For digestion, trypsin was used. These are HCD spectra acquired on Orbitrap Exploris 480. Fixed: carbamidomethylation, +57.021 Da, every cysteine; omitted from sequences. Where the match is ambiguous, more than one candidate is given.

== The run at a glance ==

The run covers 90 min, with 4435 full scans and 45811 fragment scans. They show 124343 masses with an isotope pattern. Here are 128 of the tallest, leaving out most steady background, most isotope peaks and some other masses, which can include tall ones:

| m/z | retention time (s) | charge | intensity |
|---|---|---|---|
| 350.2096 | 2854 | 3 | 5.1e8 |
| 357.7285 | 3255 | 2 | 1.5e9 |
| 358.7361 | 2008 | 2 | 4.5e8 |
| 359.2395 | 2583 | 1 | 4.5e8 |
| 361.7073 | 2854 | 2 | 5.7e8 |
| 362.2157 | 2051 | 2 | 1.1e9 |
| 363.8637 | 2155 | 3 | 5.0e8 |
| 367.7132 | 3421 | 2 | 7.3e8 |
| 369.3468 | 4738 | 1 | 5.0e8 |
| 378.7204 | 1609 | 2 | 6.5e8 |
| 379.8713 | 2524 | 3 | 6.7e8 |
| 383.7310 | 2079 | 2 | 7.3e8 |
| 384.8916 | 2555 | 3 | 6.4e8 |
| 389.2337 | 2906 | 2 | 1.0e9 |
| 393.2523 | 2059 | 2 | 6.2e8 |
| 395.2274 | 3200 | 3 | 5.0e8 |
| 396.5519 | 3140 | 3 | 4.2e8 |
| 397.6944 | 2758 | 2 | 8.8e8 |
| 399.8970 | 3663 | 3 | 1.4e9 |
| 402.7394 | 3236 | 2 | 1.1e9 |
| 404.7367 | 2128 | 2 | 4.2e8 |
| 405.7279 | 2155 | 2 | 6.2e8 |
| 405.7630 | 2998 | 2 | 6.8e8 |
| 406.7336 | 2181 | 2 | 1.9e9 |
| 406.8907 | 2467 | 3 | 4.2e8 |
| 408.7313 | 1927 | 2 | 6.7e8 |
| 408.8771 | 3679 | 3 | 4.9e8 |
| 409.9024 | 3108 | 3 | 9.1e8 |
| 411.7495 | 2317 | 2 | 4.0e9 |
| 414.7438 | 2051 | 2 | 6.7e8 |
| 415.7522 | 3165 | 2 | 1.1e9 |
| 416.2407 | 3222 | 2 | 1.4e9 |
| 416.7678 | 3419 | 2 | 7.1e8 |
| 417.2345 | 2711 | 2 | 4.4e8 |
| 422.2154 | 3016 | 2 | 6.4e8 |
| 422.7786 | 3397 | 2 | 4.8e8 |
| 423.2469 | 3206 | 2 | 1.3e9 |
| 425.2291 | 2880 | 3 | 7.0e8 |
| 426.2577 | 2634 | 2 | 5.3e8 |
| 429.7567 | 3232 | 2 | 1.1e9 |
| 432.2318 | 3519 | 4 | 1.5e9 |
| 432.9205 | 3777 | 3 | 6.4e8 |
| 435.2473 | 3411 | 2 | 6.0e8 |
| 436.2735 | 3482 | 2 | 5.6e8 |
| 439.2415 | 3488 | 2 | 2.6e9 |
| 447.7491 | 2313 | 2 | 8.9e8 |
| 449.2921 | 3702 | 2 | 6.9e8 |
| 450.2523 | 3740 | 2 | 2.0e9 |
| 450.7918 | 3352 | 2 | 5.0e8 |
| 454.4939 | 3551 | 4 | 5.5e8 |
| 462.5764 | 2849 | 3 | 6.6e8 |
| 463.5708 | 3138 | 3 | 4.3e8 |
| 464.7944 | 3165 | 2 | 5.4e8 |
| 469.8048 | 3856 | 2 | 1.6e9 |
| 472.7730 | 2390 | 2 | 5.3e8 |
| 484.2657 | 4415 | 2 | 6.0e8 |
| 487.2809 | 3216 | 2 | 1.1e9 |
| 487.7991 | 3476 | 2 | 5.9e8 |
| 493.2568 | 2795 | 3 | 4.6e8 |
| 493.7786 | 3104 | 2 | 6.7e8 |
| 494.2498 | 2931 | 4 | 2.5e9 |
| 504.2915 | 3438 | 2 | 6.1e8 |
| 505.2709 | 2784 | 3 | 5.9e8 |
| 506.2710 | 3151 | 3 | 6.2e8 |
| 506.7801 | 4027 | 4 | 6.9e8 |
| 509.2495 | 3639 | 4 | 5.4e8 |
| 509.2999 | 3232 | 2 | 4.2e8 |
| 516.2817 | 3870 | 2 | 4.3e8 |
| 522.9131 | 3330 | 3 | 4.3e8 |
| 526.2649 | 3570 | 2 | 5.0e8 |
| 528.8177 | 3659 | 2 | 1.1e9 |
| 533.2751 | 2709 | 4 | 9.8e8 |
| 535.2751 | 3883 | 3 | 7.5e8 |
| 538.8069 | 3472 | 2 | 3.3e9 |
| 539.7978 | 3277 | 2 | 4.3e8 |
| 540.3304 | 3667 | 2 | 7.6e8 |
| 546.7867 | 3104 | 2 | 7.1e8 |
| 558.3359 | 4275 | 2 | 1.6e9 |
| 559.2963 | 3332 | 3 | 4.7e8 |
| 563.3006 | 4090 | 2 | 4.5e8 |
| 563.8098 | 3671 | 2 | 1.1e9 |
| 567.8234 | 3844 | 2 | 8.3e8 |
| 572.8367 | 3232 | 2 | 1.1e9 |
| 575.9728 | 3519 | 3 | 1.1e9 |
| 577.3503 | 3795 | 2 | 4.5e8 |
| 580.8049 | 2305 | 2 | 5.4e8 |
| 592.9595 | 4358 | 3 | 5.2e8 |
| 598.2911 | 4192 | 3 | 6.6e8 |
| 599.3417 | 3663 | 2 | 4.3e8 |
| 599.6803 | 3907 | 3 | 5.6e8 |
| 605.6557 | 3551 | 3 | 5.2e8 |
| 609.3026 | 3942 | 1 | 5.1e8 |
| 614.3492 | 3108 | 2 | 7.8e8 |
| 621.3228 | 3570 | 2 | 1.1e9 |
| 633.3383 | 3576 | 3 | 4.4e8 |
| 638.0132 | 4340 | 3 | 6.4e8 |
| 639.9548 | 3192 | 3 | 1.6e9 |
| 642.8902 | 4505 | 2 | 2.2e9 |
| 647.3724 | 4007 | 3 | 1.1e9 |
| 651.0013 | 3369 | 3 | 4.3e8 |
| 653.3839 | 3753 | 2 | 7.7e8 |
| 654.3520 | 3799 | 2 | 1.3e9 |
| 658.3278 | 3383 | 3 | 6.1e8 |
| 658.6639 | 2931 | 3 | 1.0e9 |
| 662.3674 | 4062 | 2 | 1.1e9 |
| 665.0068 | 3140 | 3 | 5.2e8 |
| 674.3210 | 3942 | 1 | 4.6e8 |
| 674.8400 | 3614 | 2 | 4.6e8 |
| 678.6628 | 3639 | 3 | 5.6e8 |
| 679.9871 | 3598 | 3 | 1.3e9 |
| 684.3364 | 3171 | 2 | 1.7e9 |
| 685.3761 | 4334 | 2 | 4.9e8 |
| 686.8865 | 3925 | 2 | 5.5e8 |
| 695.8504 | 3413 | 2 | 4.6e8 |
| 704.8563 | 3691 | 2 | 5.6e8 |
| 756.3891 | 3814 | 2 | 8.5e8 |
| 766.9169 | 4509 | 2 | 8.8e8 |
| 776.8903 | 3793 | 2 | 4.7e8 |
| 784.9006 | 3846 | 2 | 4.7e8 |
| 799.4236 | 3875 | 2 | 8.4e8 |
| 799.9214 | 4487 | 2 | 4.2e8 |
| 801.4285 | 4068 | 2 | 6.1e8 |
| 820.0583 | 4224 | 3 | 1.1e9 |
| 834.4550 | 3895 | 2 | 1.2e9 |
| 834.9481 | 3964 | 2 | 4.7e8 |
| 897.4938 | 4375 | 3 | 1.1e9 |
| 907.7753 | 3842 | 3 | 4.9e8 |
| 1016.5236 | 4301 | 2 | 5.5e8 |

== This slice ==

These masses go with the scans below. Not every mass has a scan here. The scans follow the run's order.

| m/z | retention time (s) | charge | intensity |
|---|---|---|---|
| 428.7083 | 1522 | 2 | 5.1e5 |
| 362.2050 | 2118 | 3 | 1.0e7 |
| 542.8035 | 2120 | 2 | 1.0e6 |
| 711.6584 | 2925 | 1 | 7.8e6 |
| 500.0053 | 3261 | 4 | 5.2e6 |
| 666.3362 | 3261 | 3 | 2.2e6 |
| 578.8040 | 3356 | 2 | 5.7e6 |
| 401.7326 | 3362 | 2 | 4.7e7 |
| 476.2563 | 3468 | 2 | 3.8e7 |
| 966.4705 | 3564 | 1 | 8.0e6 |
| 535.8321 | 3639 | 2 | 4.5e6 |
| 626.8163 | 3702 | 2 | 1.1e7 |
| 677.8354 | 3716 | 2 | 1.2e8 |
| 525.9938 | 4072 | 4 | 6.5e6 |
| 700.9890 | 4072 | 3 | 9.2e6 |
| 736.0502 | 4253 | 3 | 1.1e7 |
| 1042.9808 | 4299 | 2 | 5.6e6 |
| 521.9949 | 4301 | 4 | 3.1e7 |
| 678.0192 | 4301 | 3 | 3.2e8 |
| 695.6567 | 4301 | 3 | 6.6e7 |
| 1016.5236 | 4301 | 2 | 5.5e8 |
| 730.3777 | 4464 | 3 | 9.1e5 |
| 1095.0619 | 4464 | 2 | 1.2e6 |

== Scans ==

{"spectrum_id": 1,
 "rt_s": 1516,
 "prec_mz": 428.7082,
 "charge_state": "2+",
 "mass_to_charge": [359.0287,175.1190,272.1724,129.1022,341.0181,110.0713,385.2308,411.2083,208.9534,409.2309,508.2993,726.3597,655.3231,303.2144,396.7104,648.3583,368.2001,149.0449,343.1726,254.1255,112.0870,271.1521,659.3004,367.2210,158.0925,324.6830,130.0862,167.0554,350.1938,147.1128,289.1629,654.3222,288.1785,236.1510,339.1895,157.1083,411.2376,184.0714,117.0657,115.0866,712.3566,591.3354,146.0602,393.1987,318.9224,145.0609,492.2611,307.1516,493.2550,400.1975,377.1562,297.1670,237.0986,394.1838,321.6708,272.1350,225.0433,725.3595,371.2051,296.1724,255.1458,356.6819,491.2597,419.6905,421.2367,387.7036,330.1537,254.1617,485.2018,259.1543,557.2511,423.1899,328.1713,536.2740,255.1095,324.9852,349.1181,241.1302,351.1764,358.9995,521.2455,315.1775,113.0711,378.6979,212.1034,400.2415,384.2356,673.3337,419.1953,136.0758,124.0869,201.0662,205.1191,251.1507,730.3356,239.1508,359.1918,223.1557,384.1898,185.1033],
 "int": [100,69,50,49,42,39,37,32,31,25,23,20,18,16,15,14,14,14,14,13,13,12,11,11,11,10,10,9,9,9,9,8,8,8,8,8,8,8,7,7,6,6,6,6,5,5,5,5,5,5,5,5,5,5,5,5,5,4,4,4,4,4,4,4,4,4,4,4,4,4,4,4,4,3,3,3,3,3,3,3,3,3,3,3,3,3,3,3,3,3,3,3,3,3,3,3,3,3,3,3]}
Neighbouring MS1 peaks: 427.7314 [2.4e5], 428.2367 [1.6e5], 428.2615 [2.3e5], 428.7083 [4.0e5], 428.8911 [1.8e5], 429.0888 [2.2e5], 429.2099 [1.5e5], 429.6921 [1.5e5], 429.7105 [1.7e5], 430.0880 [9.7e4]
Interpretation: GSGM[+15.9949]VHPR
Match probability: 99%
Fragment ions: 110.0713 [imm(H)]; 112.0870 [imm(R-NH3)]; 117.0657 [a2+]; 145.0609 [b2+]; 157.1083 [y1-H2O+]; 158.0925 [y1-NH3+]; 175.1190 [y1+]; 184.0714 [b3-H2O+]; 254.1617 [y2-H2O+]; 255.1458 [y2-NH3+]; 272.1724 [y2+]; 296.1724 [y5-CH4SO++]; 324.6830 [y6-CH4SO++]; 328.1713 [y5++]; 349.1181 [b4+]; 356.6819 [y6++]; 368.2001 [y7-CH4SO++]; 384.1898 [b5-CH4SO+]; 396.7104 [parent-CH4SO++]; 400.1975 [y7++]; 409.2309 [y3+]; 508.2993 [y4+]; 521.2455 [b6-CH4SO+]; 591.3354 [y5-CH4SO+]; 648.3583 [y6-CH4SO+]; 712.3566 [y6+]

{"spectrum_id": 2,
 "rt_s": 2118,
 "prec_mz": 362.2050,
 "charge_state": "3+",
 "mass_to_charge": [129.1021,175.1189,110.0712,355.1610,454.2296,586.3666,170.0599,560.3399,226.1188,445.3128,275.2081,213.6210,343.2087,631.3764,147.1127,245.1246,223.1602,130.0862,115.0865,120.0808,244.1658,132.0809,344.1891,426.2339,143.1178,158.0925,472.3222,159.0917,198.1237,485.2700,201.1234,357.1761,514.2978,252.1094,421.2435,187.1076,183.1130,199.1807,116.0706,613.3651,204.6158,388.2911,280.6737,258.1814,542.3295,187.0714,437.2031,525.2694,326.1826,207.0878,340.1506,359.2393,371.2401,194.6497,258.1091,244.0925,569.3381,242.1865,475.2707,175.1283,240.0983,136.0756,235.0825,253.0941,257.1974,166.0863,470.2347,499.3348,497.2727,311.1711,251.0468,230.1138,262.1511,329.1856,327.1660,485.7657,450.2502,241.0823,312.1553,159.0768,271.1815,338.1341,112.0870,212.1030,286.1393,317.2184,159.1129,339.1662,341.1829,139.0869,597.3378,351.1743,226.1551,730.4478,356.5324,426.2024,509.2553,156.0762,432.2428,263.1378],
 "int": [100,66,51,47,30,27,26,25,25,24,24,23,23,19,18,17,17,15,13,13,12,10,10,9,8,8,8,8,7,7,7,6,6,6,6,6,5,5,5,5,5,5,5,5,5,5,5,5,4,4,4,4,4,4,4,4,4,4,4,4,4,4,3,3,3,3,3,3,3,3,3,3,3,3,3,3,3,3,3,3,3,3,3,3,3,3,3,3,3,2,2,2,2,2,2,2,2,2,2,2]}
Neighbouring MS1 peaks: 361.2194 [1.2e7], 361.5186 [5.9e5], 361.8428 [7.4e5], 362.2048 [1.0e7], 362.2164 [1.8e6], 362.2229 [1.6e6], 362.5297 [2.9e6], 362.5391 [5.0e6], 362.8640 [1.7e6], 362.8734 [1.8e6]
Interpretation: PQEVADGLKK
Match probability: 99%
Fragment ions: 129.1021 [y1-H2O+]; 130.0862 [y1-NH3+]; 147.1127 [y1+]; 194.6497 [y3++]; 198.1237 [a2+]; 223.1602 [y4++]; 226.1188 [b2+]; 244.0925 [internal ADG]; 257.1974 [y2-H2O+]; 258.1814 [y2-NH3+]; 275.2081 [y2+]; 280.6737 [y5++]; 286.1393 [internal VAD]; 327.1660 [a3+]; 338.1341 [b3-NH3+]; 339.1662 [internal QEV-H2O]; 355.1610 [b3+]; 356.5324 [parent-NH3+++]; 357.1761 [internal QEV]; 388.2911 [y3+]; 421.2435 [y8-H2O++]; 426.2339 [a4+]; 437.2031 [b4-NH3+]; 445.3128 [y4+]; 454.2296 [b4+]; 485.2700 [y9-H2O++]; 485.7657 [y9-NH3++]; 497.2727 [a5+]; 525.2694 [b5+]; 542.3295 [y5-H2O+]; 560.3399 [y5+]; 613.3651 [y6-H2O+]; 631.3764 [y6+]; 730.4478 [y7+]

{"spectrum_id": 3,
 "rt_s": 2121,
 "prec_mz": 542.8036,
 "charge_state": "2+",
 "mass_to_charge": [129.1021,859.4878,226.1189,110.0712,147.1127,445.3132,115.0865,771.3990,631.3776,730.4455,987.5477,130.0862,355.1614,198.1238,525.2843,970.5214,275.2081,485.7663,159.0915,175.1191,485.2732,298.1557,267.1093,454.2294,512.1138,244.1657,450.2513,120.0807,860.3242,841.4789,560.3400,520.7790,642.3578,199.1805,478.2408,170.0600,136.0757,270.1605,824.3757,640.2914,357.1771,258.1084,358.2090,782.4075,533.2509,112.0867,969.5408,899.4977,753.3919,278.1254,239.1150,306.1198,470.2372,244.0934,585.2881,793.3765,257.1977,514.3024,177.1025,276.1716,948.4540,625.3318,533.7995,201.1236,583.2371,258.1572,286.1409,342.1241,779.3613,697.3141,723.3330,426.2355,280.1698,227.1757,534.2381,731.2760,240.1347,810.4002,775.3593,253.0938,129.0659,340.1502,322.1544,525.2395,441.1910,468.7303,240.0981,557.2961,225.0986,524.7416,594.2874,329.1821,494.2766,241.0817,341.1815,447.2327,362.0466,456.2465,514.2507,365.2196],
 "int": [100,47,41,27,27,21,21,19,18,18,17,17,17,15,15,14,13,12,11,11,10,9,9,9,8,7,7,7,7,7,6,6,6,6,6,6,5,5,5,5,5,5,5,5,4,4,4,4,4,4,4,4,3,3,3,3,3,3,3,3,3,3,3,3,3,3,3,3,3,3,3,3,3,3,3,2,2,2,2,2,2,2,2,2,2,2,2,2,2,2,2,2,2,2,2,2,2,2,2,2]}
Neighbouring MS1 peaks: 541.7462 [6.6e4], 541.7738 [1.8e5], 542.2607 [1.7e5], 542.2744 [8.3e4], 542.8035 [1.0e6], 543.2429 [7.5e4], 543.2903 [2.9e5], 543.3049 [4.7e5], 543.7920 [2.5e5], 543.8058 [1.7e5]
Same neutral mass as scan 2, in a different charge state and at about the same time. Recurring here: that scan's b3+, b4+, y1+, y2+, y4+, y5+, y6+ and y7+.
Interpretation: PQEVADGLKK
Match probability: 99%
Fragment ions: 129.1021 [y1-H2O+]; 130.0862 [y1-NH3+]; 147.1127 [y1+]; 198.1238 [a2+]; 226.1189 [b2+]; 240.0981 [internal QE-H2O]; 244.0934 [internal ADG]; 257.1977 [y2-H2O+]; 258.1084 [internal QE]; 275.2081 [y2+]; 286.1409 [internal VAD]; 355.1614 [b3+]; 357.1771 [internal QEV]; 426.2355 [a4+]; 445.3132 [y4+]; 454.2294 [b4+]; 485.2732 [y9-H2O++]; 485.7663 [y9-NH3++]; 494.2766 [y9++]; 533.7995 [parent-H2O++]; 560.3400 [y5+]; 631.3776 [y6+]; 640.2914 [b6+]; 697.3141 [b7+]; 730.4455 [y7+]; 782.4075 [a8+]; 793.3765 [b8-NH3+]; 810.4002 [b8+]; 841.4789 [y8-H2O+]; 859.4878 [y8+]; 969.5408 [y9-H2O+]; 970.5214 [y9-NH3+]; 987.5477 [y9+]

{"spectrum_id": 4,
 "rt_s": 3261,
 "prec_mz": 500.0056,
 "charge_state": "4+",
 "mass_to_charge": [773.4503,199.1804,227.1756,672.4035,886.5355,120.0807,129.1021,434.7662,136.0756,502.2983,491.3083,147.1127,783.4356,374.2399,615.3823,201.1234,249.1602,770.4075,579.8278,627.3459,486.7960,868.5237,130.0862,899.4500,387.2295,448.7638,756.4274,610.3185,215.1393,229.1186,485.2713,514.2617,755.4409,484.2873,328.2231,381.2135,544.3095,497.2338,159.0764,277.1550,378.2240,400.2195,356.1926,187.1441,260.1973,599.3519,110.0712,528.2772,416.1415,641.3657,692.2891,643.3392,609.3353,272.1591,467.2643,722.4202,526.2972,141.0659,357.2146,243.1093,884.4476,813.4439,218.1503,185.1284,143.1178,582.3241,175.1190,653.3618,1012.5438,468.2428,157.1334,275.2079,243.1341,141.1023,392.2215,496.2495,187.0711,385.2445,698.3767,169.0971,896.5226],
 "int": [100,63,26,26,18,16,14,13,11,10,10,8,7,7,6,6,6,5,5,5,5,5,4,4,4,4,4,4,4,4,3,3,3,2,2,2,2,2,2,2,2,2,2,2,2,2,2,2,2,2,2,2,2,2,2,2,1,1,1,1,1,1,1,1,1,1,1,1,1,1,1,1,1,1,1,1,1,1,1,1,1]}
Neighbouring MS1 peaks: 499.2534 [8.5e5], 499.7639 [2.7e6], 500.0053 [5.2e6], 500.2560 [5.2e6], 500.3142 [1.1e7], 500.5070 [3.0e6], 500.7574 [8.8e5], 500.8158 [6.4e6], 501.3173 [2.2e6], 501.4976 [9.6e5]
Interpretation: YLADNDFADLRGEELKK
Match probability: 90%
Fragment ions: 120.0807 [imm(F)]; 129.1021 [y1-H2O+]; 130.0862 [y1-NH3+]; 136.0756 [imm(Y)]; 147.1127 [y1+]; 249.1602 [a2+]; 275.2079 [y2+]; 277.1550 [b2+]; 486.7960 [y8++]; 544.3095 [y9++]; 579.8278 [y10++]; 653.3618 [y11++]; 692.2891 [b6+]
Probable second peptide in the scan: ILTGIQNLK, 2+, precursor 500.31. Ions: 227.1756 [b2+]; 260.1973 [y2+]; 328.2231 [b3+]; 374.2399 [y3+]; 385.2445 [b4+]; 502.2983 [y4+]; 615.3823 [y5+]; 672.4035 [y6+]; 773.4503 [y7+]; 886.5355 [y8+]

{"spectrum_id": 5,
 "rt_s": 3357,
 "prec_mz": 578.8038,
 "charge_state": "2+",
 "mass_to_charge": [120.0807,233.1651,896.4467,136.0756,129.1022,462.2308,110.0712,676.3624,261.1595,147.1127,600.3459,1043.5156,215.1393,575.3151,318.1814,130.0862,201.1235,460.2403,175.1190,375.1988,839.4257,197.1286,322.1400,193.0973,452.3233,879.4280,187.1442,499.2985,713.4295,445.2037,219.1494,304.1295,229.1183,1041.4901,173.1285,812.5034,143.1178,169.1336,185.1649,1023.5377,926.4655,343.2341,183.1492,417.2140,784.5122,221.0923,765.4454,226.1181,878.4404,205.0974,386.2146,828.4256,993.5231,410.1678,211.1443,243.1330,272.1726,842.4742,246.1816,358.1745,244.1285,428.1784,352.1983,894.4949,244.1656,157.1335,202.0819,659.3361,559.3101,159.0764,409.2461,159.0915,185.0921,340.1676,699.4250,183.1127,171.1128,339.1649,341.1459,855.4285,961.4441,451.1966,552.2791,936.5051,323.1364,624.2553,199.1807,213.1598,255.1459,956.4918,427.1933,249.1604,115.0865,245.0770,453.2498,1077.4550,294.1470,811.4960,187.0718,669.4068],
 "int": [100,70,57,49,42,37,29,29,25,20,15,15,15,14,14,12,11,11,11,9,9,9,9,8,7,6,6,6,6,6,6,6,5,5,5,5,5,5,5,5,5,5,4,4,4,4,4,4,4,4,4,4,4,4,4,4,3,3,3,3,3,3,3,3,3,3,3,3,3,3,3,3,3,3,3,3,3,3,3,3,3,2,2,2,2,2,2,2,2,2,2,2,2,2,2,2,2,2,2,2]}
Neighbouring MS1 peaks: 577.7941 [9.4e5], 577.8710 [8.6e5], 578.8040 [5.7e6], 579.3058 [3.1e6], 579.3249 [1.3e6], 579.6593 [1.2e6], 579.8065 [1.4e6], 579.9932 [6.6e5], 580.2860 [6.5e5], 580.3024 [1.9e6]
Interpretation: LFGYTISNNK
Match probability: 99%
Fragment ions: 120.0807 [imm(F)]; 129.1022 [y1-H2O+]; 130.0862 [y1-NH3+]; 136.0756 [imm(Y)]; 147.1127 [y1+]; 173.1285 [internal IS-CO]; 183.1127 [internal IS-H2O]; 187.1442 [internal TI-CO]; 193.0973 [internal GY-CO]; 197.1286 [internal TI-H2O]; 201.1235 [internal IS]; 202.0819 [internal SN]; 205.0974 [internal FG]; 215.1393 [internal TI]; 221.0923 [internal GY]; 233.1651 [a2+]; 244.1285 [y2-NH3+]; 261.1595 [b2+]; 304.1295 [internal GYT-H2O]; 318.1814 [b3+]; 322.1400 [internal GYT]; 358.1745 [y3-NH3+]; 375.1988 [y3+]; 445.2037 [y4-NH3+]; 462.2308 [y4+]; 575.3151 [y5+]; 659.3361 [y6-NH3+]; 676.3624 [y6+]; 839.4257 [y7+]; 878.4404 [b8-H2O+]; 879.4280 [b8-NH3+]; 896.4467 [b8+]; 1043.5156 [y9+]

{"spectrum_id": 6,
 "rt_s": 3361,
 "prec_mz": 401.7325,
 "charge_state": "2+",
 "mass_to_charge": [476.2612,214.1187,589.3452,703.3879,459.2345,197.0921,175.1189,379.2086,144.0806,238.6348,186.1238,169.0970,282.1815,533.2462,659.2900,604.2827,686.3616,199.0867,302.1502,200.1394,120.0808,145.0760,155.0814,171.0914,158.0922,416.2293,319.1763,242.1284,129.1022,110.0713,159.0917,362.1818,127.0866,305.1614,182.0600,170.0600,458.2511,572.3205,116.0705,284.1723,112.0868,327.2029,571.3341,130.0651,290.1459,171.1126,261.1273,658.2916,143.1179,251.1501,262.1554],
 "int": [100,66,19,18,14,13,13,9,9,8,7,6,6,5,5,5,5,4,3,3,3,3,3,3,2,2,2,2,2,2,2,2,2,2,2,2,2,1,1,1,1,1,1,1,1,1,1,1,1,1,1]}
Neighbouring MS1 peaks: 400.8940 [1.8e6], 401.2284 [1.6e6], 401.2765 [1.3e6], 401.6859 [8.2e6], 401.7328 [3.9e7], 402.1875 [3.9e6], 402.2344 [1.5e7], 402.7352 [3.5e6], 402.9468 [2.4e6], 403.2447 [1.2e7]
Interpretation: VNIPGFR
Match probability: 99%
Fragment ions: 112.0868 [imm(R-NH3)]; 120.0808 [imm(F)]; 127.0866 [internal PG-CO]; 155.0814 [internal PG]; 158.0922 [y1-NH3+]; 175.1189 [y1+]; 186.1238 [a2+]; 197.0921 [b2-NH3+]; 214.1187 [b2+]; 238.6348 [y4++]; 302.1502 [internal PGF]; 305.1614 [y2-NH3+]; 327.2029 [b3+]; 362.1818 [y3-NH3+]; 379.2086 [y3+]; 458.2511 [y4-H2O+]; 459.2345 [y4-NH3+]; 476.2612 [y4+]; 572.3205 [y5-NH3+]; 589.3452 [y5+]; 686.3616 [y6-NH3+]; 703.3879 [y6+]

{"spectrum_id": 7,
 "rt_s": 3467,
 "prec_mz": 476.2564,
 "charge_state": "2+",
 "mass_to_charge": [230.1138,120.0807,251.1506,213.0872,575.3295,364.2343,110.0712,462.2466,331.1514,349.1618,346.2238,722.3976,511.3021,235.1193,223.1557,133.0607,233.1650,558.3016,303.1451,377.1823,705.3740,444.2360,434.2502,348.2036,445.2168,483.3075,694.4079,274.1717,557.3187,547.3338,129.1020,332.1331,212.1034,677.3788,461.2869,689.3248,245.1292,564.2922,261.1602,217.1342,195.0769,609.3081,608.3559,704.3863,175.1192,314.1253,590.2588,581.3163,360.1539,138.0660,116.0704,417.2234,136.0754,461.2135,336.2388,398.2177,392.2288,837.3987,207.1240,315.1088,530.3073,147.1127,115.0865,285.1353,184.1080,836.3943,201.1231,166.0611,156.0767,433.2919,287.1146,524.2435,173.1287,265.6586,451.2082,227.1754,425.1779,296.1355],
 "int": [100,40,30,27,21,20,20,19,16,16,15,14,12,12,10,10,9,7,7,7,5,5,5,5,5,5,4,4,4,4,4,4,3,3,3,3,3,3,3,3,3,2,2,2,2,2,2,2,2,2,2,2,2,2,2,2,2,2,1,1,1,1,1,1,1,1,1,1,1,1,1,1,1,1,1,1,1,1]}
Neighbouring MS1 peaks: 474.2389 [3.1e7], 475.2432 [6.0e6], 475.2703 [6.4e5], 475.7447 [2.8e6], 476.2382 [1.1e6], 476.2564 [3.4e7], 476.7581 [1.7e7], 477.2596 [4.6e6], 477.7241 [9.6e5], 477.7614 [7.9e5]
Interpretation: NPHLIFPN
Match probability: 99%
Fragment ions: 110.0712 [imm(H)]; 120.0807 [imm(F)]; 133.0607 [y1+]; 184.1080 [a2+]; 195.0769 [b2-NH3+]; 207.1240 [internal PH-CO]; 212.1034 [b2+]; 213.0872 [y2-NH3+]; 217.1342 [internal FP-CO]; 223.1557 [internal HL-CO]; 227.1754 [internal LI]; 230.1138 [y2+]; 233.1650 [internal IF-CO]; 235.1193 [internal PH]; 245.1292 [internal FP]; 251.1506 [internal HL]; 261.1602 [internal IF]; 331.1514 [b3-H2O+]; 332.1331 [b3-NH3+]; 348.2036 [internal PHL]; 349.1618 [b3+]; 360.1539 [y3-NH3+]; 364.2343 [internal HLI]; 377.1823 [y3+]; 434.2502 [a4+]; 444.2360 [b4-H2O+]; 445.2168 [b4-NH3+]; 461.2869 [internal PHLI]; 462.2466 [b4+]; 511.3021 [internal HLIF]; 547.3338 [a5+]; 557.3187 [b5-H2O+]; 558.3016 [b5-NH3+]; 575.3295 [b5+]; 608.3559 [internal PHLIF]; 694.4079 [a6+]; 704.3863 [b6-H2O+]; 705.3740 [b6-NH3+]; 722.3976 [b6+]

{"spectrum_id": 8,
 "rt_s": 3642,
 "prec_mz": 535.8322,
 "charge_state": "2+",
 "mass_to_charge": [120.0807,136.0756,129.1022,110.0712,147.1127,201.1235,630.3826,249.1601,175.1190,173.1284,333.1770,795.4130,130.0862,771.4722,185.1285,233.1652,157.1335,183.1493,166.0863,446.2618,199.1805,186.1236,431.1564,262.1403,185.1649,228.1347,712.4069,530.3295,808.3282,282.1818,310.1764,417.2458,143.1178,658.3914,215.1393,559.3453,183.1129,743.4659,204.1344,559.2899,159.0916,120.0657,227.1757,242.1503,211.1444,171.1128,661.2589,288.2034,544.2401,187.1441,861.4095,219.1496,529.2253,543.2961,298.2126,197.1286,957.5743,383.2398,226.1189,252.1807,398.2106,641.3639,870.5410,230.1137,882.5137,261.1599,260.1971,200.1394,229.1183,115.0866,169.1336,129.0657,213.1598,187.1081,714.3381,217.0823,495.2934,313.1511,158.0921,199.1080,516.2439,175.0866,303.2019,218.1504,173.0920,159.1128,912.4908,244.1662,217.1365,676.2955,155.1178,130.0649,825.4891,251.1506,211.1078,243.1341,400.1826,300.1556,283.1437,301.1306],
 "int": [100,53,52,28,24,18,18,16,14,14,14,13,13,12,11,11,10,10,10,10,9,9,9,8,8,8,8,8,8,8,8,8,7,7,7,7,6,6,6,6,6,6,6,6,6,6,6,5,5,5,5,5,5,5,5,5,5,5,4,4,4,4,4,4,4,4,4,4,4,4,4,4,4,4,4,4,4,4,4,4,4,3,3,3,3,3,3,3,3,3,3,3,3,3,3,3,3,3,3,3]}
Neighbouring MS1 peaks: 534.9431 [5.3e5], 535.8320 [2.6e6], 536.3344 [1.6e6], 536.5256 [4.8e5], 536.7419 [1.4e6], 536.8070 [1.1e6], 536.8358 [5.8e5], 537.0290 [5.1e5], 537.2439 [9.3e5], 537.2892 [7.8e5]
Interpretation: LSVLQINVGK
Match probability: 99%
Fragment ions: 129.1022 [y1-H2O+]; 130.0862 [y1-NH3+]; 147.1127 [y1+]; 173.1284 [a2+]; 183.1129 [b2-H2O+]; 187.1081 [y2-NH3+]; 201.1235 [b2+]; 204.1344 [y2+]; 282.1818 [b3-H2O+]; 303.2019 [y3+]; 417.2458 [y4+]; 530.3295 [y5+]; 641.3639 [y6-NH3+]; 658.3914 [y6+]; 771.4722 [y7+]; 870.5410 [y8+]; 957.5743 [y9+]
Probable second peptide in the scan: GKPTNSEFIALIADK, 3+, precursor 535.30. Ions: 186.1236 [b2+]; 262.1403 [y2+]; 333.1770 [y3+]; 446.2618 [y4+]; 559.3453 [y5+]; 630.3826 [y6+]; 714.3381 [b7+]; 743.4659 [y7+]; 861.4095 [b8+]

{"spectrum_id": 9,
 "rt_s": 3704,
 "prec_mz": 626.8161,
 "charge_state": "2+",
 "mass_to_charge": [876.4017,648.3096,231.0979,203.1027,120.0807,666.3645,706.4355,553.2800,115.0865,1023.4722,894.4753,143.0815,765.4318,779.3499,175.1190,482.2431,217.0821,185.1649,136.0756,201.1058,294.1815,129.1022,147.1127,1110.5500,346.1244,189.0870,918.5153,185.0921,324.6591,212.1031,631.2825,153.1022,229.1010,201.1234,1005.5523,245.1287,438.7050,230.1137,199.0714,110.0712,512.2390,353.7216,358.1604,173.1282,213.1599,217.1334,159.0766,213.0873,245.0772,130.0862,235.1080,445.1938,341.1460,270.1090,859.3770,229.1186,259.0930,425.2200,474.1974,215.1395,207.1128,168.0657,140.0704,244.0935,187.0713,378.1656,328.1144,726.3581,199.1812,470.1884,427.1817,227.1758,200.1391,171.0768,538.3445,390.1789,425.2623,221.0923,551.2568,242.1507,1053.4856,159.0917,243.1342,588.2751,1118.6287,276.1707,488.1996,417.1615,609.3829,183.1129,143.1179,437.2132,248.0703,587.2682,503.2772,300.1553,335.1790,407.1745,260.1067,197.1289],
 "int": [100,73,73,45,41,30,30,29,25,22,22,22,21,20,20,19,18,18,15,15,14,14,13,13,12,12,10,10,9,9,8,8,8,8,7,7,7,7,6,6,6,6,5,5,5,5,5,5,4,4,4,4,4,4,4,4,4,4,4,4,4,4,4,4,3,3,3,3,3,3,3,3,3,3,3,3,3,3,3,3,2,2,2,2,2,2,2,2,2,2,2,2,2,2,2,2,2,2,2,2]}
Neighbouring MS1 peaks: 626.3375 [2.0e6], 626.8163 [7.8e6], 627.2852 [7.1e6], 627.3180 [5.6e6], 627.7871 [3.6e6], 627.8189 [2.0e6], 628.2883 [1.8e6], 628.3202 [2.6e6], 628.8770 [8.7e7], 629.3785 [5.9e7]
Interpretation: AASEEVIAGMFK
Match probability: 99%
Fragment ions: 115.0865 [a2+]; 120.0807 [imm(F)]; 129.1022 [y1-H2O+]; 130.0862 [y1-NH3+]; 143.0815 [b2+]; 147.1127 [y1+]; 212.1031 [b3-H2O+]; 230.1137 [b3+]; 242.1507 [internal IAG]; 260.1067 [internal AGM]; 276.1707 [y2-H2O+]; 294.1815 [y2+]; 328.1144 [internal SEE-H2O]; 341.1460 [b4-H2O+]; 346.1244 [internal SEE]; 358.1604 [internal EEV]; 407.1745 [internal AGMF]; 417.1615 [internal ASEE]; 425.2200 [y3+]; 445.1938 [internal SEEV]; 470.1884 [b5-H2O+]; 482.2431 [y4+]; 488.1996 [b5+]; 553.2800 [y5+]; 587.2682 [b6+]; 666.3645 [y6+]; 765.4318 [y7+]; 894.4753 [y8+]; 1110.5500 [y10+]
Probable second peptide in the scan: TEFPMPNFDR, 2+, precursor 627.29. Ions: 175.1190 [y1+]; 231.0979 [b2+]; 378.1656 [b3+]; 437.2132 [y3+]; 551.2568 [y4+]; 648.3096 [y5+]; 779.3499 [y6+]; 876.4017 [y7+]; 1023.4722 [y8+]

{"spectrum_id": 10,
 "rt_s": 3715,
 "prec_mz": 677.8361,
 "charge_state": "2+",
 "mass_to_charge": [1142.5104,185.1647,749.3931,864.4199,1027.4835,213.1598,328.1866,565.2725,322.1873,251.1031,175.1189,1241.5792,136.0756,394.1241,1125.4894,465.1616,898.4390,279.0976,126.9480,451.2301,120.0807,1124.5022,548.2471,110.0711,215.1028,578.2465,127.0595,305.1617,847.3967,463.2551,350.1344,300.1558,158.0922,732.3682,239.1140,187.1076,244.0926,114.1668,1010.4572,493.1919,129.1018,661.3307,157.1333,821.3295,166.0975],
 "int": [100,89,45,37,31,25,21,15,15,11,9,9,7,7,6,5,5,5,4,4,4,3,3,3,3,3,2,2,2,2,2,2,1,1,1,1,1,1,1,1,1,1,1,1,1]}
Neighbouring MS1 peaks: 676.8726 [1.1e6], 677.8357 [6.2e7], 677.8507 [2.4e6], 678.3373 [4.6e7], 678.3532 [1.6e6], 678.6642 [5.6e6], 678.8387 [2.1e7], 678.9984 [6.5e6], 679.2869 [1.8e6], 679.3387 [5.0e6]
Interpretation: LVDYDALNEFR
Match probability: 99%
Fragment ions: 120.0807 [imm(F)]; 136.0756 [imm(Y)]; 158.0922 [y1-NH3+]; 175.1189 [y1+]; 185.1647 [a2+]; 187.1076 [internal VD-CO]; 213.1598 [b2+]; 215.1028 [internal VD]; 244.0926 [internal NE]; 251.1031 [internal DY-CO]; 279.0976 [internal DY]; 300.1558 [internal DAL]; 305.1617 [y2-NH3+]; 322.1873 [y2+]; 328.1866 [b3+]; 350.1344 [internal YDA]; 394.1241 [internal DYD]; 451.2301 [y3+]; 465.1616 [internal DYDA]; 493.1919 [internal VDYD]; 548.2471 [y4-NH3+]; 565.2725 [y4+]; 661.3307 [y5-NH3+]; 732.3682 [y6-NH3+]; 749.3931 [y6+]; 847.3967 [y7-NH3+]; 864.4199 [y7+]; 1010.4572 [y8-NH3+]; 1027.4835 [y8+]; 1124.5022 [y9-H2O+]; 1125.4894 [y9-NH3+]; 1142.5104 [y9+]; 1241.5792 [y10+]

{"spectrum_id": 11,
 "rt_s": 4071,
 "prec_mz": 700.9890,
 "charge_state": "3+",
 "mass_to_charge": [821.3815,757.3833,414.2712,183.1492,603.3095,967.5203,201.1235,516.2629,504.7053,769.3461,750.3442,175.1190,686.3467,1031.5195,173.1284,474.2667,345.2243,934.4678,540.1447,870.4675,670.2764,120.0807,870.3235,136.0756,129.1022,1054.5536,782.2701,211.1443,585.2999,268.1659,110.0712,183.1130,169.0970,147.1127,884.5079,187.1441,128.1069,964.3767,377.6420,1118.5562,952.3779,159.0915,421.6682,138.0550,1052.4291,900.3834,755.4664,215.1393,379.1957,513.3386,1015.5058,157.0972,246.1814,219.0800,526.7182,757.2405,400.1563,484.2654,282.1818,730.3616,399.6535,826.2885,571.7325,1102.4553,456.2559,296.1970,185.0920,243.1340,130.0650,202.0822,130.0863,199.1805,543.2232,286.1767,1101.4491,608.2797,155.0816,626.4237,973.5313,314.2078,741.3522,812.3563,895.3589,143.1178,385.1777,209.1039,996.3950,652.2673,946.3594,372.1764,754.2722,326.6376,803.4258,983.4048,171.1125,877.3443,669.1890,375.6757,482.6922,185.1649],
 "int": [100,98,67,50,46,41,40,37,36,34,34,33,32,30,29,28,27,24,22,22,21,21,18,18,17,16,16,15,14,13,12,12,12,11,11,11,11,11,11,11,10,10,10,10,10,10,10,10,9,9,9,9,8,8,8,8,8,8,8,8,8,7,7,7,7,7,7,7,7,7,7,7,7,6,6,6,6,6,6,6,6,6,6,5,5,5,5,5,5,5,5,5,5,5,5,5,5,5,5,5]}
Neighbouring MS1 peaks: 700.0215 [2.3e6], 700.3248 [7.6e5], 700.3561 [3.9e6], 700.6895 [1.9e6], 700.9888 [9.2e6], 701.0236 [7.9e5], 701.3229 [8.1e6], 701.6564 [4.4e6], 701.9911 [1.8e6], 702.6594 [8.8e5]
Interpretation: VTITCEIISPIAM[+15.9949]EEGLR with an iron(III) ion in place of three protons (+52.911 Da) (unlocalised)
Match probability: 90%
Fragment ions: 173.1284 [a2+]; 175.1190 [y1+]; 183.1130 [b2-H2O+]; 201.1235 [b2+]; 282.1818 [internal PIA]; 296.1970 [b3-H2O+]; 314.2078 [b3+]; 345.2243 [y3+]; 375.6757 [y6++]; 456.2559 [y4-H2O+]; 474.2667 [y4+]; 484.2654 [y9-CH4SO++]; 516.2629 [y9++]; 585.2999 [y5-H2O+]; 603.3095 [y5+]; 686.3467 [y6-CH4SO+]; 750.3442 [y6+]; 757.2405 [b6+]; 757.3833 [y7-CH4SO+]; 821.3815 [y7+]; 870.3235 [b7+]; 870.4675 [y8-CH4SO+]; 934.4678 [y8+]; 967.5203 [y9-CH4SO+]; 983.4048 [b8+]; 1031.5195 [y9+]; 1052.4291 [b9-H2O+]; 1054.5536 [y10-CH4SO+]; 1118.5562 [y10+]

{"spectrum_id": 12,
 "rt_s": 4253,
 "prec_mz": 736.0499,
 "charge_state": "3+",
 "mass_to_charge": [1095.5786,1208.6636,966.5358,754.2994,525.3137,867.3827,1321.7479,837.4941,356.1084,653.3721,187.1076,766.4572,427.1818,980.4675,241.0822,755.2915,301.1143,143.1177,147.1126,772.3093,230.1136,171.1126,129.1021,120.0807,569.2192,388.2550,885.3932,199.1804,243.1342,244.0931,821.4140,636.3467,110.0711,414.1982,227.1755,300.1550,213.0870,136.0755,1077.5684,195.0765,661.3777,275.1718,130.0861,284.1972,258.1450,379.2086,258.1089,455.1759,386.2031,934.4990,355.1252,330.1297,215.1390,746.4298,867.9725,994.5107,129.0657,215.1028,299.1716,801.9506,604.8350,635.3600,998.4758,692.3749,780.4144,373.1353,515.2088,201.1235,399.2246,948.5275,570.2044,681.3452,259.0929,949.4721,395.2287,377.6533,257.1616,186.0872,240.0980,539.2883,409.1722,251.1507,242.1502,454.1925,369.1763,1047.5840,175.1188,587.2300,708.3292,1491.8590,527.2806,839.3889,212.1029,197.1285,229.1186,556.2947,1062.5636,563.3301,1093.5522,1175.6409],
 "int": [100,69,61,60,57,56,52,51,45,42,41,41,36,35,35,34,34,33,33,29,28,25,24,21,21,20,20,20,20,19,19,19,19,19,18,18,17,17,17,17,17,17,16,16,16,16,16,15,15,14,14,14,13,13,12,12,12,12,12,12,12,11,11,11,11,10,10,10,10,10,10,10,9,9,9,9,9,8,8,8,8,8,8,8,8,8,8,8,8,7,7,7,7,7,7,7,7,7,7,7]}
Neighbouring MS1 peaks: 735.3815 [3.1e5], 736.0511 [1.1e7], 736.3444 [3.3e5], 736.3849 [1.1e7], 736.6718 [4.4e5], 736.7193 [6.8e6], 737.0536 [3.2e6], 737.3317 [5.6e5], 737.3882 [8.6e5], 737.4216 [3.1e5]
Interpretation: QEDVDQGILLEEAIQHLQK
Match probability: 99%
Fragment ions: 110.0711 [imm(H)]; 129.1021 [y1-H2O+]; 130.0861 [y1-NH3+]; 147.1126 [y1+]; 186.0872 [internal QG]; 187.1076 [internal DV-CO]; 199.1804 [internal IL-CO]; 215.1028 [internal DV]; 215.1390 [internal LE-CO]; 227.1755 [internal IL]; 230.1136 [a2+]; 240.0980 [b2-H2O+]; 241.0822 [b2-NH3+]; 242.1502 [internal IQ]; 243.1342 [internal LE]; 244.0931 [internal DQ]; 251.1507 [internal HL]; 257.1616 [y2-H2O+]; 258.1089 [b2+]; 258.1450 [y2-NH3+]; 259.0929 [internal EE]; 275.1718 [y2+]; 284.1972 [internal GIL]; 299.1716 [internal QGI]; 301.1143 [internal DQG]; 330.1297 [internal DVD]; 355.1252 [b3-H2O+]; 356.1084 [b3-NH3+]; 373.1353 [b3+]; 379.2086 [internal IQH]; 388.2550 [y3+]; 414.1982 [internal DQGI]; 454.1925 [b4-H2O+]; 455.1759 [b4-NH3+]; 525.3137 [y4+]; 539.2883 [y9-H2O++]; 569.2192 [b5-H2O+]; 570.2044 [b5-NH3+]; 587.2300 [b5+]; 604.8350 [y10++]; 636.3467 [y5-NH3+]; 653.3721 [y5+]; 661.3777 [y11++]; 746.4298 [y13++]; 754.2994 [b7-H2O+]; 766.4572 [y6+]; 772.3093 [b7+]; 801.9506 [y14-NH3++]; 837.4941 [y7+]; 867.3827 [b8-H2O+]; 867.9725 [y15++]; 885.3932 [b8+]; 948.5275 [y8-H2O+]; 966.5358 [y8+]; 980.4675 [b9-H2O+]; 998.4758 [b9+]; 1077.5684 [y9-H2O+]; 1093.5522 [b10-H2O+]; 1095.5786 [y9+]; 1208.6636 [y10+]; 1321.7479 [y11+]; 1491.8590 [y13+]
Probable second peptide in the scan: GIEVITGAAGNTQDVVEEYLK, 3+, precursor 736.05. Ions: 171.1126 [b2+]; 300.1550 [b3+]; 399.2246 [b4+]; 681.3452 [y5+]; 780.4144 [y6+]; 994.5107 [y8+]

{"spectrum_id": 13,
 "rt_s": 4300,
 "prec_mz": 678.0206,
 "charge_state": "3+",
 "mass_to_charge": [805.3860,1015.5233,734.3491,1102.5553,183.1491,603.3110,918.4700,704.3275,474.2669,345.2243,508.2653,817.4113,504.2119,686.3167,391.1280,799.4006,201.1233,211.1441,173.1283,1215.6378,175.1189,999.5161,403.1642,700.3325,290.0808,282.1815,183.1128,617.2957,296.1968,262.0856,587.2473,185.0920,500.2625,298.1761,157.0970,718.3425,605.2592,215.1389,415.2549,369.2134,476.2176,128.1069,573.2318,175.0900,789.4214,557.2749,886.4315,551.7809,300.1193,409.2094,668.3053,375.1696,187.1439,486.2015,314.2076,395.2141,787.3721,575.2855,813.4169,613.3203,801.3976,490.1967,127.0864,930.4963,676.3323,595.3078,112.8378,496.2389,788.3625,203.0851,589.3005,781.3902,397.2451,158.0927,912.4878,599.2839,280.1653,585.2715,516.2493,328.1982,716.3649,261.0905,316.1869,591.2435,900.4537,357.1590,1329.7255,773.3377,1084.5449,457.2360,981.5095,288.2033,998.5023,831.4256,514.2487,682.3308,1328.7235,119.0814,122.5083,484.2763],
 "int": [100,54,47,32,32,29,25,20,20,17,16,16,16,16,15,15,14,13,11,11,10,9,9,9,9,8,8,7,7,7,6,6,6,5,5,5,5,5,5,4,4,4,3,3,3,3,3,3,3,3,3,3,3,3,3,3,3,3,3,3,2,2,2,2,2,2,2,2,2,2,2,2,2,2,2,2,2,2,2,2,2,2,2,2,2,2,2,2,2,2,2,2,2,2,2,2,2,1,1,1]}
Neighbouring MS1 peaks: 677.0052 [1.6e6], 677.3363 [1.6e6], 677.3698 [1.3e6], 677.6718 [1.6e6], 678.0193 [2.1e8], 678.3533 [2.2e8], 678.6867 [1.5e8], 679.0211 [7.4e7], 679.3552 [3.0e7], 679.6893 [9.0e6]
Against scan 11, the neutral mass is about 68.91 Da lighter. Recurring here: scan 11's b2+, b3+, y1+, y3+, y4+ and y5+.
Interpretation: VTITCEIISPIAMEEGLR
Match probability: 99%
Fragment ions: 157.0970 [internal SP-CO]; 158.0927 [y1-NH3+]; 173.1283 [a2+]; 175.0900 [internal AM-CO]; 175.1189 [y1+]; 183.1128 [b2-H2O+]; 183.1491 [internal PI-CO]; 185.0920 [internal SP]; 187.1439 [internal TI-CO]; 201.1233 [b2+]; 203.0851 [internal AM]; 211.1441 [internal PI]; 215.1389 [internal TI]; 261.0905 [internal ME]; 262.0856 [internal TC]; 280.1653 [internal ISP-H2O]; 282.1815 [internal PIA]; 288.2033 [y2+]; 290.0808 [internal CE]; 296.1968 [b3-H2O+]; 298.1761 [internal ISP]; 314.2076 [b3+]; 316.1869 [internal TIT]; 328.1982 [y3-NH3+]; 345.2243 [y3+]; 357.1590 [internal ITC-H2O]; 369.2134 [internal SPIA]; 375.1696 [internal ITC]; 391.1280 [internal TCE]; 397.2451 [b4-H2O+]; 403.1642 [internal CEI]; 415.2549 [b4+]; 457.2360 [y4-NH3+]; 474.2669 [y4+]; 476.2176 [internal TITC]; 504.2119 [internal ITCE]; 508.2653 [y9++]; 516.2493 [internal CEII]; 551.7809 [y10++]; 557.2749 [b5-H2O+]; 575.2855 [b5+]; 603.3110 [y5+]; 676.3323 [a6+]; 686.3167 [b6-H2O+]; 704.3275 [b6+]; 734.3491 [y6+]; 787.3721 [y7-H2O+]; 788.3625 [y7-NH3+]; 789.4214 [a7+]; 799.4006 [b7-H2O+]; 805.3860 [y7+]; 817.4113 [b7+]; 900.4537 [y8-H2O+]; 912.4878 [b8-H2O+]; 918.4700 [y8+]; 930.4963 [b8+]; 998.5023 [y9-NH3+]; 999.5161 [b9-H2O+]; 1015.5233 [y9+]; 1084.5449 [y10-H2O+]; 1102.5553 [y10+]; 1215.6378 [y11+]; 1328.7235 [y12+]; 1329.7255 [y12+ iso1]

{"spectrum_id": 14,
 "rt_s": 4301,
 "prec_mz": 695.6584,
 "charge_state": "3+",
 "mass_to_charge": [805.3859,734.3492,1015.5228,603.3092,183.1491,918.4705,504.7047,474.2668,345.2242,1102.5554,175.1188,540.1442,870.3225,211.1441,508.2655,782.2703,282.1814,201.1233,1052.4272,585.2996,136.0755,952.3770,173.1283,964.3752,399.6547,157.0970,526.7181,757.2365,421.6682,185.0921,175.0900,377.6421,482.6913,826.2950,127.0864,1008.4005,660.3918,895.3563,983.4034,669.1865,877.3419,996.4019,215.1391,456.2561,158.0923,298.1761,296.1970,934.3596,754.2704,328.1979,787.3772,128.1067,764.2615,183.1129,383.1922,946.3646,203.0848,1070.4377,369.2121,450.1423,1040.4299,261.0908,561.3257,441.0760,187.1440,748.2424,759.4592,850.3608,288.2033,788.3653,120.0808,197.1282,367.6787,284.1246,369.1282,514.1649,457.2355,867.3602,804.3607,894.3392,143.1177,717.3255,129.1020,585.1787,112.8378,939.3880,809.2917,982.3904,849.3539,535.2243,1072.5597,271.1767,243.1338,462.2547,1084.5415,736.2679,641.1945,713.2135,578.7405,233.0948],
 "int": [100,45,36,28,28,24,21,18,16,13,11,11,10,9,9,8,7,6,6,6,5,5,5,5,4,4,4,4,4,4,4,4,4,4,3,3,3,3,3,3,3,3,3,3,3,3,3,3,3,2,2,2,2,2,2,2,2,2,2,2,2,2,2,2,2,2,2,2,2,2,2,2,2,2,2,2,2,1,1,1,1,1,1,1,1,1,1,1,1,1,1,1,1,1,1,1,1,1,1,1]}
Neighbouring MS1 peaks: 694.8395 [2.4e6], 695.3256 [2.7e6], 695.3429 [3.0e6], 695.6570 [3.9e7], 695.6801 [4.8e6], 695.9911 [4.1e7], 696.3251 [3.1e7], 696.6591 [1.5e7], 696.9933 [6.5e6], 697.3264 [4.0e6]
Compared with scan 11, this peptide measures about 15.99 Da lighter. Shared peaks include scan 11's b2+, b6+, b7+, b8+, y1+, y3+, y4+ and y5+. Moved by the same mass, divided by the ion's charge: that scan's y6+ to 734.3492, y6++ to 367.6787, y7+ to 805.3859, y8+ to 918.4705, y9+ to 1015.5228.
Interpretation: VTITCEIISPIAMEEGLR + an iron(III) ion in place of three protons (+52.911 Da) (site open)
Match probability: 90%
Fragment ions: 157.0970 [internal SP-CO]; 158.0923 [y1-NH3+]; 173.1283 [a2+]; 175.0900 [internal AM-CO]; 175.1188 [y1+]; 183.1129 [b2-H2O+]; 183.1491 [internal PI-CO]; 185.0921 [internal SP]; 187.1440 [internal TI-CO]; 197.1282 [internal TI-H2O]; 201.1233 [b2+]; 203.0848 [internal AM]; 211.1441 [internal PI]; 215.1391 [internal TI]; 233.0948 [internal ME-CO]; 261.0908 [internal ME]; 271.1767 [y2-NH3+]; 282.1814 [internal PIA]; 288.2033 [y2+]; 296.1970 [b3-H2O+]; 298.1761 [internal ISP]; 328.1979 [y3-NH3+]; 345.2242 [y3+]; 367.6787 [y6++]; 369.2121 [internal SPIA]; 456.2561 [y4-H2O+]; 457.2355 [y4-NH3+]; 474.2668 [y4+]; 508.2655 [y9++]; 585.2996 [y5-H2O+]; 603.3092 [y5+]; 717.3255 [y6-NH3+]; 734.3492 [y6+]; 757.2365 [b6+]; 787.3772 [y7-H2O+]; 788.3653 [y7-NH3+]; 805.3859 [y7+]; 870.3225 [b7+]; 918.4705 [y8+]; 983.4034 [b8+]; 1015.5228 [y9+]; 1052.4272 [b9-H2O+]; 1070.4377 [b9+]; 1084.5415 [y10-H2O+]; 1102.5554 [y10+]

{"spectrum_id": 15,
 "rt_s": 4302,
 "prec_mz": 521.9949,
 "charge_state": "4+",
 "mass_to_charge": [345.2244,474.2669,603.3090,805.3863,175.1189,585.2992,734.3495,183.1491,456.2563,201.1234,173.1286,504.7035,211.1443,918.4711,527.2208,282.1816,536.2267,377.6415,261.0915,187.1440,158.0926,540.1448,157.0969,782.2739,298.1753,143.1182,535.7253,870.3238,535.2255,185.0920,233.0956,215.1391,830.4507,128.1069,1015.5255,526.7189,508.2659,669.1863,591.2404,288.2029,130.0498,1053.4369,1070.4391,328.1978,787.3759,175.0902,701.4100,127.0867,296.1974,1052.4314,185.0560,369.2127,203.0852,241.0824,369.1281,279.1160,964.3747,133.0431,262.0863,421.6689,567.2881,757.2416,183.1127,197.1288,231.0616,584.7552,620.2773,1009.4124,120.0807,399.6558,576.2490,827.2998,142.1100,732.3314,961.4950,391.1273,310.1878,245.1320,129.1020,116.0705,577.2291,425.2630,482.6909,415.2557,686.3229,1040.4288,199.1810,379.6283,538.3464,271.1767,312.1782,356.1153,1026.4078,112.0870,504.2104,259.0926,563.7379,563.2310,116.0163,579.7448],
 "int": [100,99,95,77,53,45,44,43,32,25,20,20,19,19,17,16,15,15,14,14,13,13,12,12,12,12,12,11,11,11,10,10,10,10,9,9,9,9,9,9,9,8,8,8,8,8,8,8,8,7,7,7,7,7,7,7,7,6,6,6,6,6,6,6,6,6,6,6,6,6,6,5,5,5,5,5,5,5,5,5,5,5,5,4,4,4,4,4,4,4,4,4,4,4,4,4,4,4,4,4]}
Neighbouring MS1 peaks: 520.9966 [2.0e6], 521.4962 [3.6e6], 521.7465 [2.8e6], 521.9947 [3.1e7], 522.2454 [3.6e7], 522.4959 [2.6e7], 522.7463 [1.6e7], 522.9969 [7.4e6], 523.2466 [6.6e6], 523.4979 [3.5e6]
Same neutral mass as scan 14, in a different charge state and at about the same time. Recurring here: scan 14's y3+, y4+, y5+, y6+, y7+, y8+, y9+ and y9++.
Interpretation: VTITCEIISPIAMEEGLR with an iron(III) ion in place of three protons (+52.911 Da) (unlocalised)
Match probability: 90%
Fragment ions: 112.0870 [imm(R-NH3)]; 133.0431 [imm(C(cam))]; 157.0969 [internal SP-CO]; 158.0926 [y1-NH3+]; 173.1286 [a2+]; 175.0902 [internal AM-CO]; 175.1189 [y1+]; 183.1127 [b2-H2O+]; 183.1491 [internal PI-CO]; 185.0920 [internal SP]; 187.1440 [internal TI-CO]; 197.1288 [internal TI-H2O]; 201.1234 [b2+]; 203.0852 [internal AM]; 211.1443 [internal PI]; 215.1391 [internal TI]; 233.0956 [internal ME-CO]; 241.0824 [internal EE-H2O]; 259.0926 [internal EE]; 261.0915 [internal ME]; 262.0863 [internal TC]; 271.1767 [y2-NH3+]; 282.1816 [internal PIA]; 288.2029 [y2+]; 296.1974 [b3-H2O+]; 298.1753 [internal ISP]; 328.1978 [y3-NH3+]; 345.2244 [y3+]; 369.2127 [internal SPIA]; 415.2557 [b4+]; 456.2563 [y4-H2O+]; 474.2669 [y4+]; 508.2659 [y9++]; 585.2992 [y5-H2O+]; 603.3090 [y5+]; 734.3495 [y6+]; 757.2416 [b6+]; 787.3759 [y7-H2O+]; 805.3863 [y7+]; 870.3238 [b7+]; 918.4711 [y8+]; 1015.5255 [y9+]; 1052.4314 [b9-H2O+]; 1053.4369 [b9-H2O+ iso1]; 1070.4391 [b9+]

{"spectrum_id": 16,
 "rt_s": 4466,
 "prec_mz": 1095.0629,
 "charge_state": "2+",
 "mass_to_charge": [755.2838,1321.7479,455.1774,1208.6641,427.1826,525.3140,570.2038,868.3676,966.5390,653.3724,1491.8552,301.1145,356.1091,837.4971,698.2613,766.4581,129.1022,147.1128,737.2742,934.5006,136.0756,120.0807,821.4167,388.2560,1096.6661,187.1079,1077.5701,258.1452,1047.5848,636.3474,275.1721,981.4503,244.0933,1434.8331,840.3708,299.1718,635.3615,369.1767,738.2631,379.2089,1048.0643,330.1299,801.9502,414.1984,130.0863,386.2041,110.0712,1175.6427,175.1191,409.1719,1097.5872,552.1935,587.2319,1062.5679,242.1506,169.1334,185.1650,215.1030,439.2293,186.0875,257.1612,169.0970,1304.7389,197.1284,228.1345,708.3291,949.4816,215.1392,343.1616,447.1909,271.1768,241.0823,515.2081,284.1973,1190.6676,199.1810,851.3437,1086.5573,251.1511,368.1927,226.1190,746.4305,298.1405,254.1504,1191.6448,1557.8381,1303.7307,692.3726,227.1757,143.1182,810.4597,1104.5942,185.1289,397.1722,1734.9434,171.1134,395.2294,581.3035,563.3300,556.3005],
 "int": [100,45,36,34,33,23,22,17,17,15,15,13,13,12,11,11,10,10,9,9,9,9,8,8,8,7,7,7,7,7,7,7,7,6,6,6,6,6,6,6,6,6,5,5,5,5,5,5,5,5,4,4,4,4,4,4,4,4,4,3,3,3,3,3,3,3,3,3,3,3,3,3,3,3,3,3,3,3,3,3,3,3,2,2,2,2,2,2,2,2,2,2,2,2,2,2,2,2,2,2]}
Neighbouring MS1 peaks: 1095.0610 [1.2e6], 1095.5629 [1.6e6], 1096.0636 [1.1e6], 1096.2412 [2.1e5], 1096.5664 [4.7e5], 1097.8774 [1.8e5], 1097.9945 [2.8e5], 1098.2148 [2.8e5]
Compared with scan 12, this peptide measures about 17.02 Da lighter. Recurring here: that scan's y5+, y6+, y7+, y8+, y10+, y11+, y13+ and y13++. Moved by the same mass: scan 12's b3+ to 356.1091, b5+ to 570.2038, b7+ to 755.2838, b8+ to 868.3676, b9+ to 981.4503.
Interpretation: [-17.0265]-QEDVDQGILLEEAIQHLQK
Match probability: 99%
Fragment ions: 110.0712 [imm(H)]; 129.1022 [y1-H2O+]; 130.0863 [y1-NH3+]; 143.1182 [internal GI-CO]; 147.1128 [y1+]; 171.1134 [internal GI]; 185.1289 [internal AI]; 186.0875 [internal QG]; 187.1079 [internal DV-CO]; 199.1810 [internal IL-CO]; 215.1030 [internal DV]; 227.1757 [internal IL]; 241.0823 [b2+]; 242.1506 [internal IQ]; 244.0933 [internal DQ]; 251.1511 [internal HL]; 257.1612 [y2-H2O+]; 258.1452 [y2-NH3+]; 275.1721 [y2+]; 284.1973 [internal GIL]; 299.1718 [internal QGI]; 301.1145 [internal DQG]; 330.1299 [internal DVD]; 343.1616 [internal VDQ]; 356.1091 [b3+]; 379.2089 [internal IQH]; 388.2560 [y3+]; 414.1984 [internal DQGI]; 427.1826 [a4+]; 455.1774 [b4+]; 525.3140 [y4+]; 552.1935 [b5-H2O+]; 570.2038 [b5+]; 636.3474 [y5-NH3+]; 653.3724 [y5+]; 698.2613 [b6+]; 737.2742 [b7-H2O+]; 738.2631 [b7-NH3+]; 746.4305 [y13++]; 755.2838 [b7+]; 766.4581 [y6+]; 801.9502 [y14-NH3++]; 810.4597 [y14++]; 837.4971 [y7+]; 840.3708 [a8+]; 851.3437 [b8-NH3+]; 868.3676 [b8+]; 966.5390 [y8+]; 981.4503 [b9+]; 1077.5701 [y9-H2O+]; 1191.6448 [y10-NH3+]; 1208.6641 [y10+]; 1303.7307 [y11-H2O+]; 1304.7389 [y11-H2O+ iso1]; 1321.7479 [y11+]; 1434.8331 [y12+]; 1491.8552 [y13+]; 1734.9434 [y15+]

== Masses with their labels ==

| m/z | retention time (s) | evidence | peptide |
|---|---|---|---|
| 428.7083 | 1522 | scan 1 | GSGM[+15.9949]VHPR |
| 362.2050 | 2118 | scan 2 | PQEVADGLKK |
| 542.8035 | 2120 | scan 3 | PQEVADGLKK |
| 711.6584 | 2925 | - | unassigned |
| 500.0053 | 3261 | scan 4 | YLADNDFADLRGEELKK |
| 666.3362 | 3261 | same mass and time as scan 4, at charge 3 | YLADNDFADLRGEELKK |
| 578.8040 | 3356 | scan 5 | LFGYTISNNK |
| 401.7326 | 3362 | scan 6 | VNIPGFR |
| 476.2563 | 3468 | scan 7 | NPHLIFPN |
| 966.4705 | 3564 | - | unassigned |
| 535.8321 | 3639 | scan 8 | LSVLQINVGK |
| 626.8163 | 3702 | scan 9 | AASEEVIAGMFK |
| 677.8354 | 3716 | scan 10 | LVDYDALNEFR |
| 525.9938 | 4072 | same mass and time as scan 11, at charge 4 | VTITCEIISPIAM[+15.9949]EEGLR, carrying an iron(III) ion in place of three protons (+52.911 Da) at an undetermined site |
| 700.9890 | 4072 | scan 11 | VTITCEIISPIAM[+15.9949]EEGLR, carrying an iron(III) ion in place of three protons (+52.911 Da) at an undetermined site |
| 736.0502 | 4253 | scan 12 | QEDVDQGILLEEAIQHLQK |
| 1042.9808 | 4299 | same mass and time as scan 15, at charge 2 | VTITCEIISPIAMEEGLR, carrying an iron(III) ion in place of three protons (+52.911 Da) at an undetermined site |
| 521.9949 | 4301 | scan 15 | VTITCEIISPIAMEEGLR and an iron(III) ion in place of three protons (+52.911 Da), position not fixed by the fragments |
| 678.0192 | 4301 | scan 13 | VTITCEIISPIAMEEGLR |
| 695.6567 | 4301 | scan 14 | VTITCEIISPIAMEEGLR + an iron(III) ion in place of three protons (+52.911 Da) (site open) |
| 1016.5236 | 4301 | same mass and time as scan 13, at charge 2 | VTITCEIISPIAMEEGLR |
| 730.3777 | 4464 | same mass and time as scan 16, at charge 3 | [-17.0265]-QEDVDQGILLEEAIQHLQK |
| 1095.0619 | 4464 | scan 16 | [-17.0265]-QEDVDQGILLEEAIQHLQK |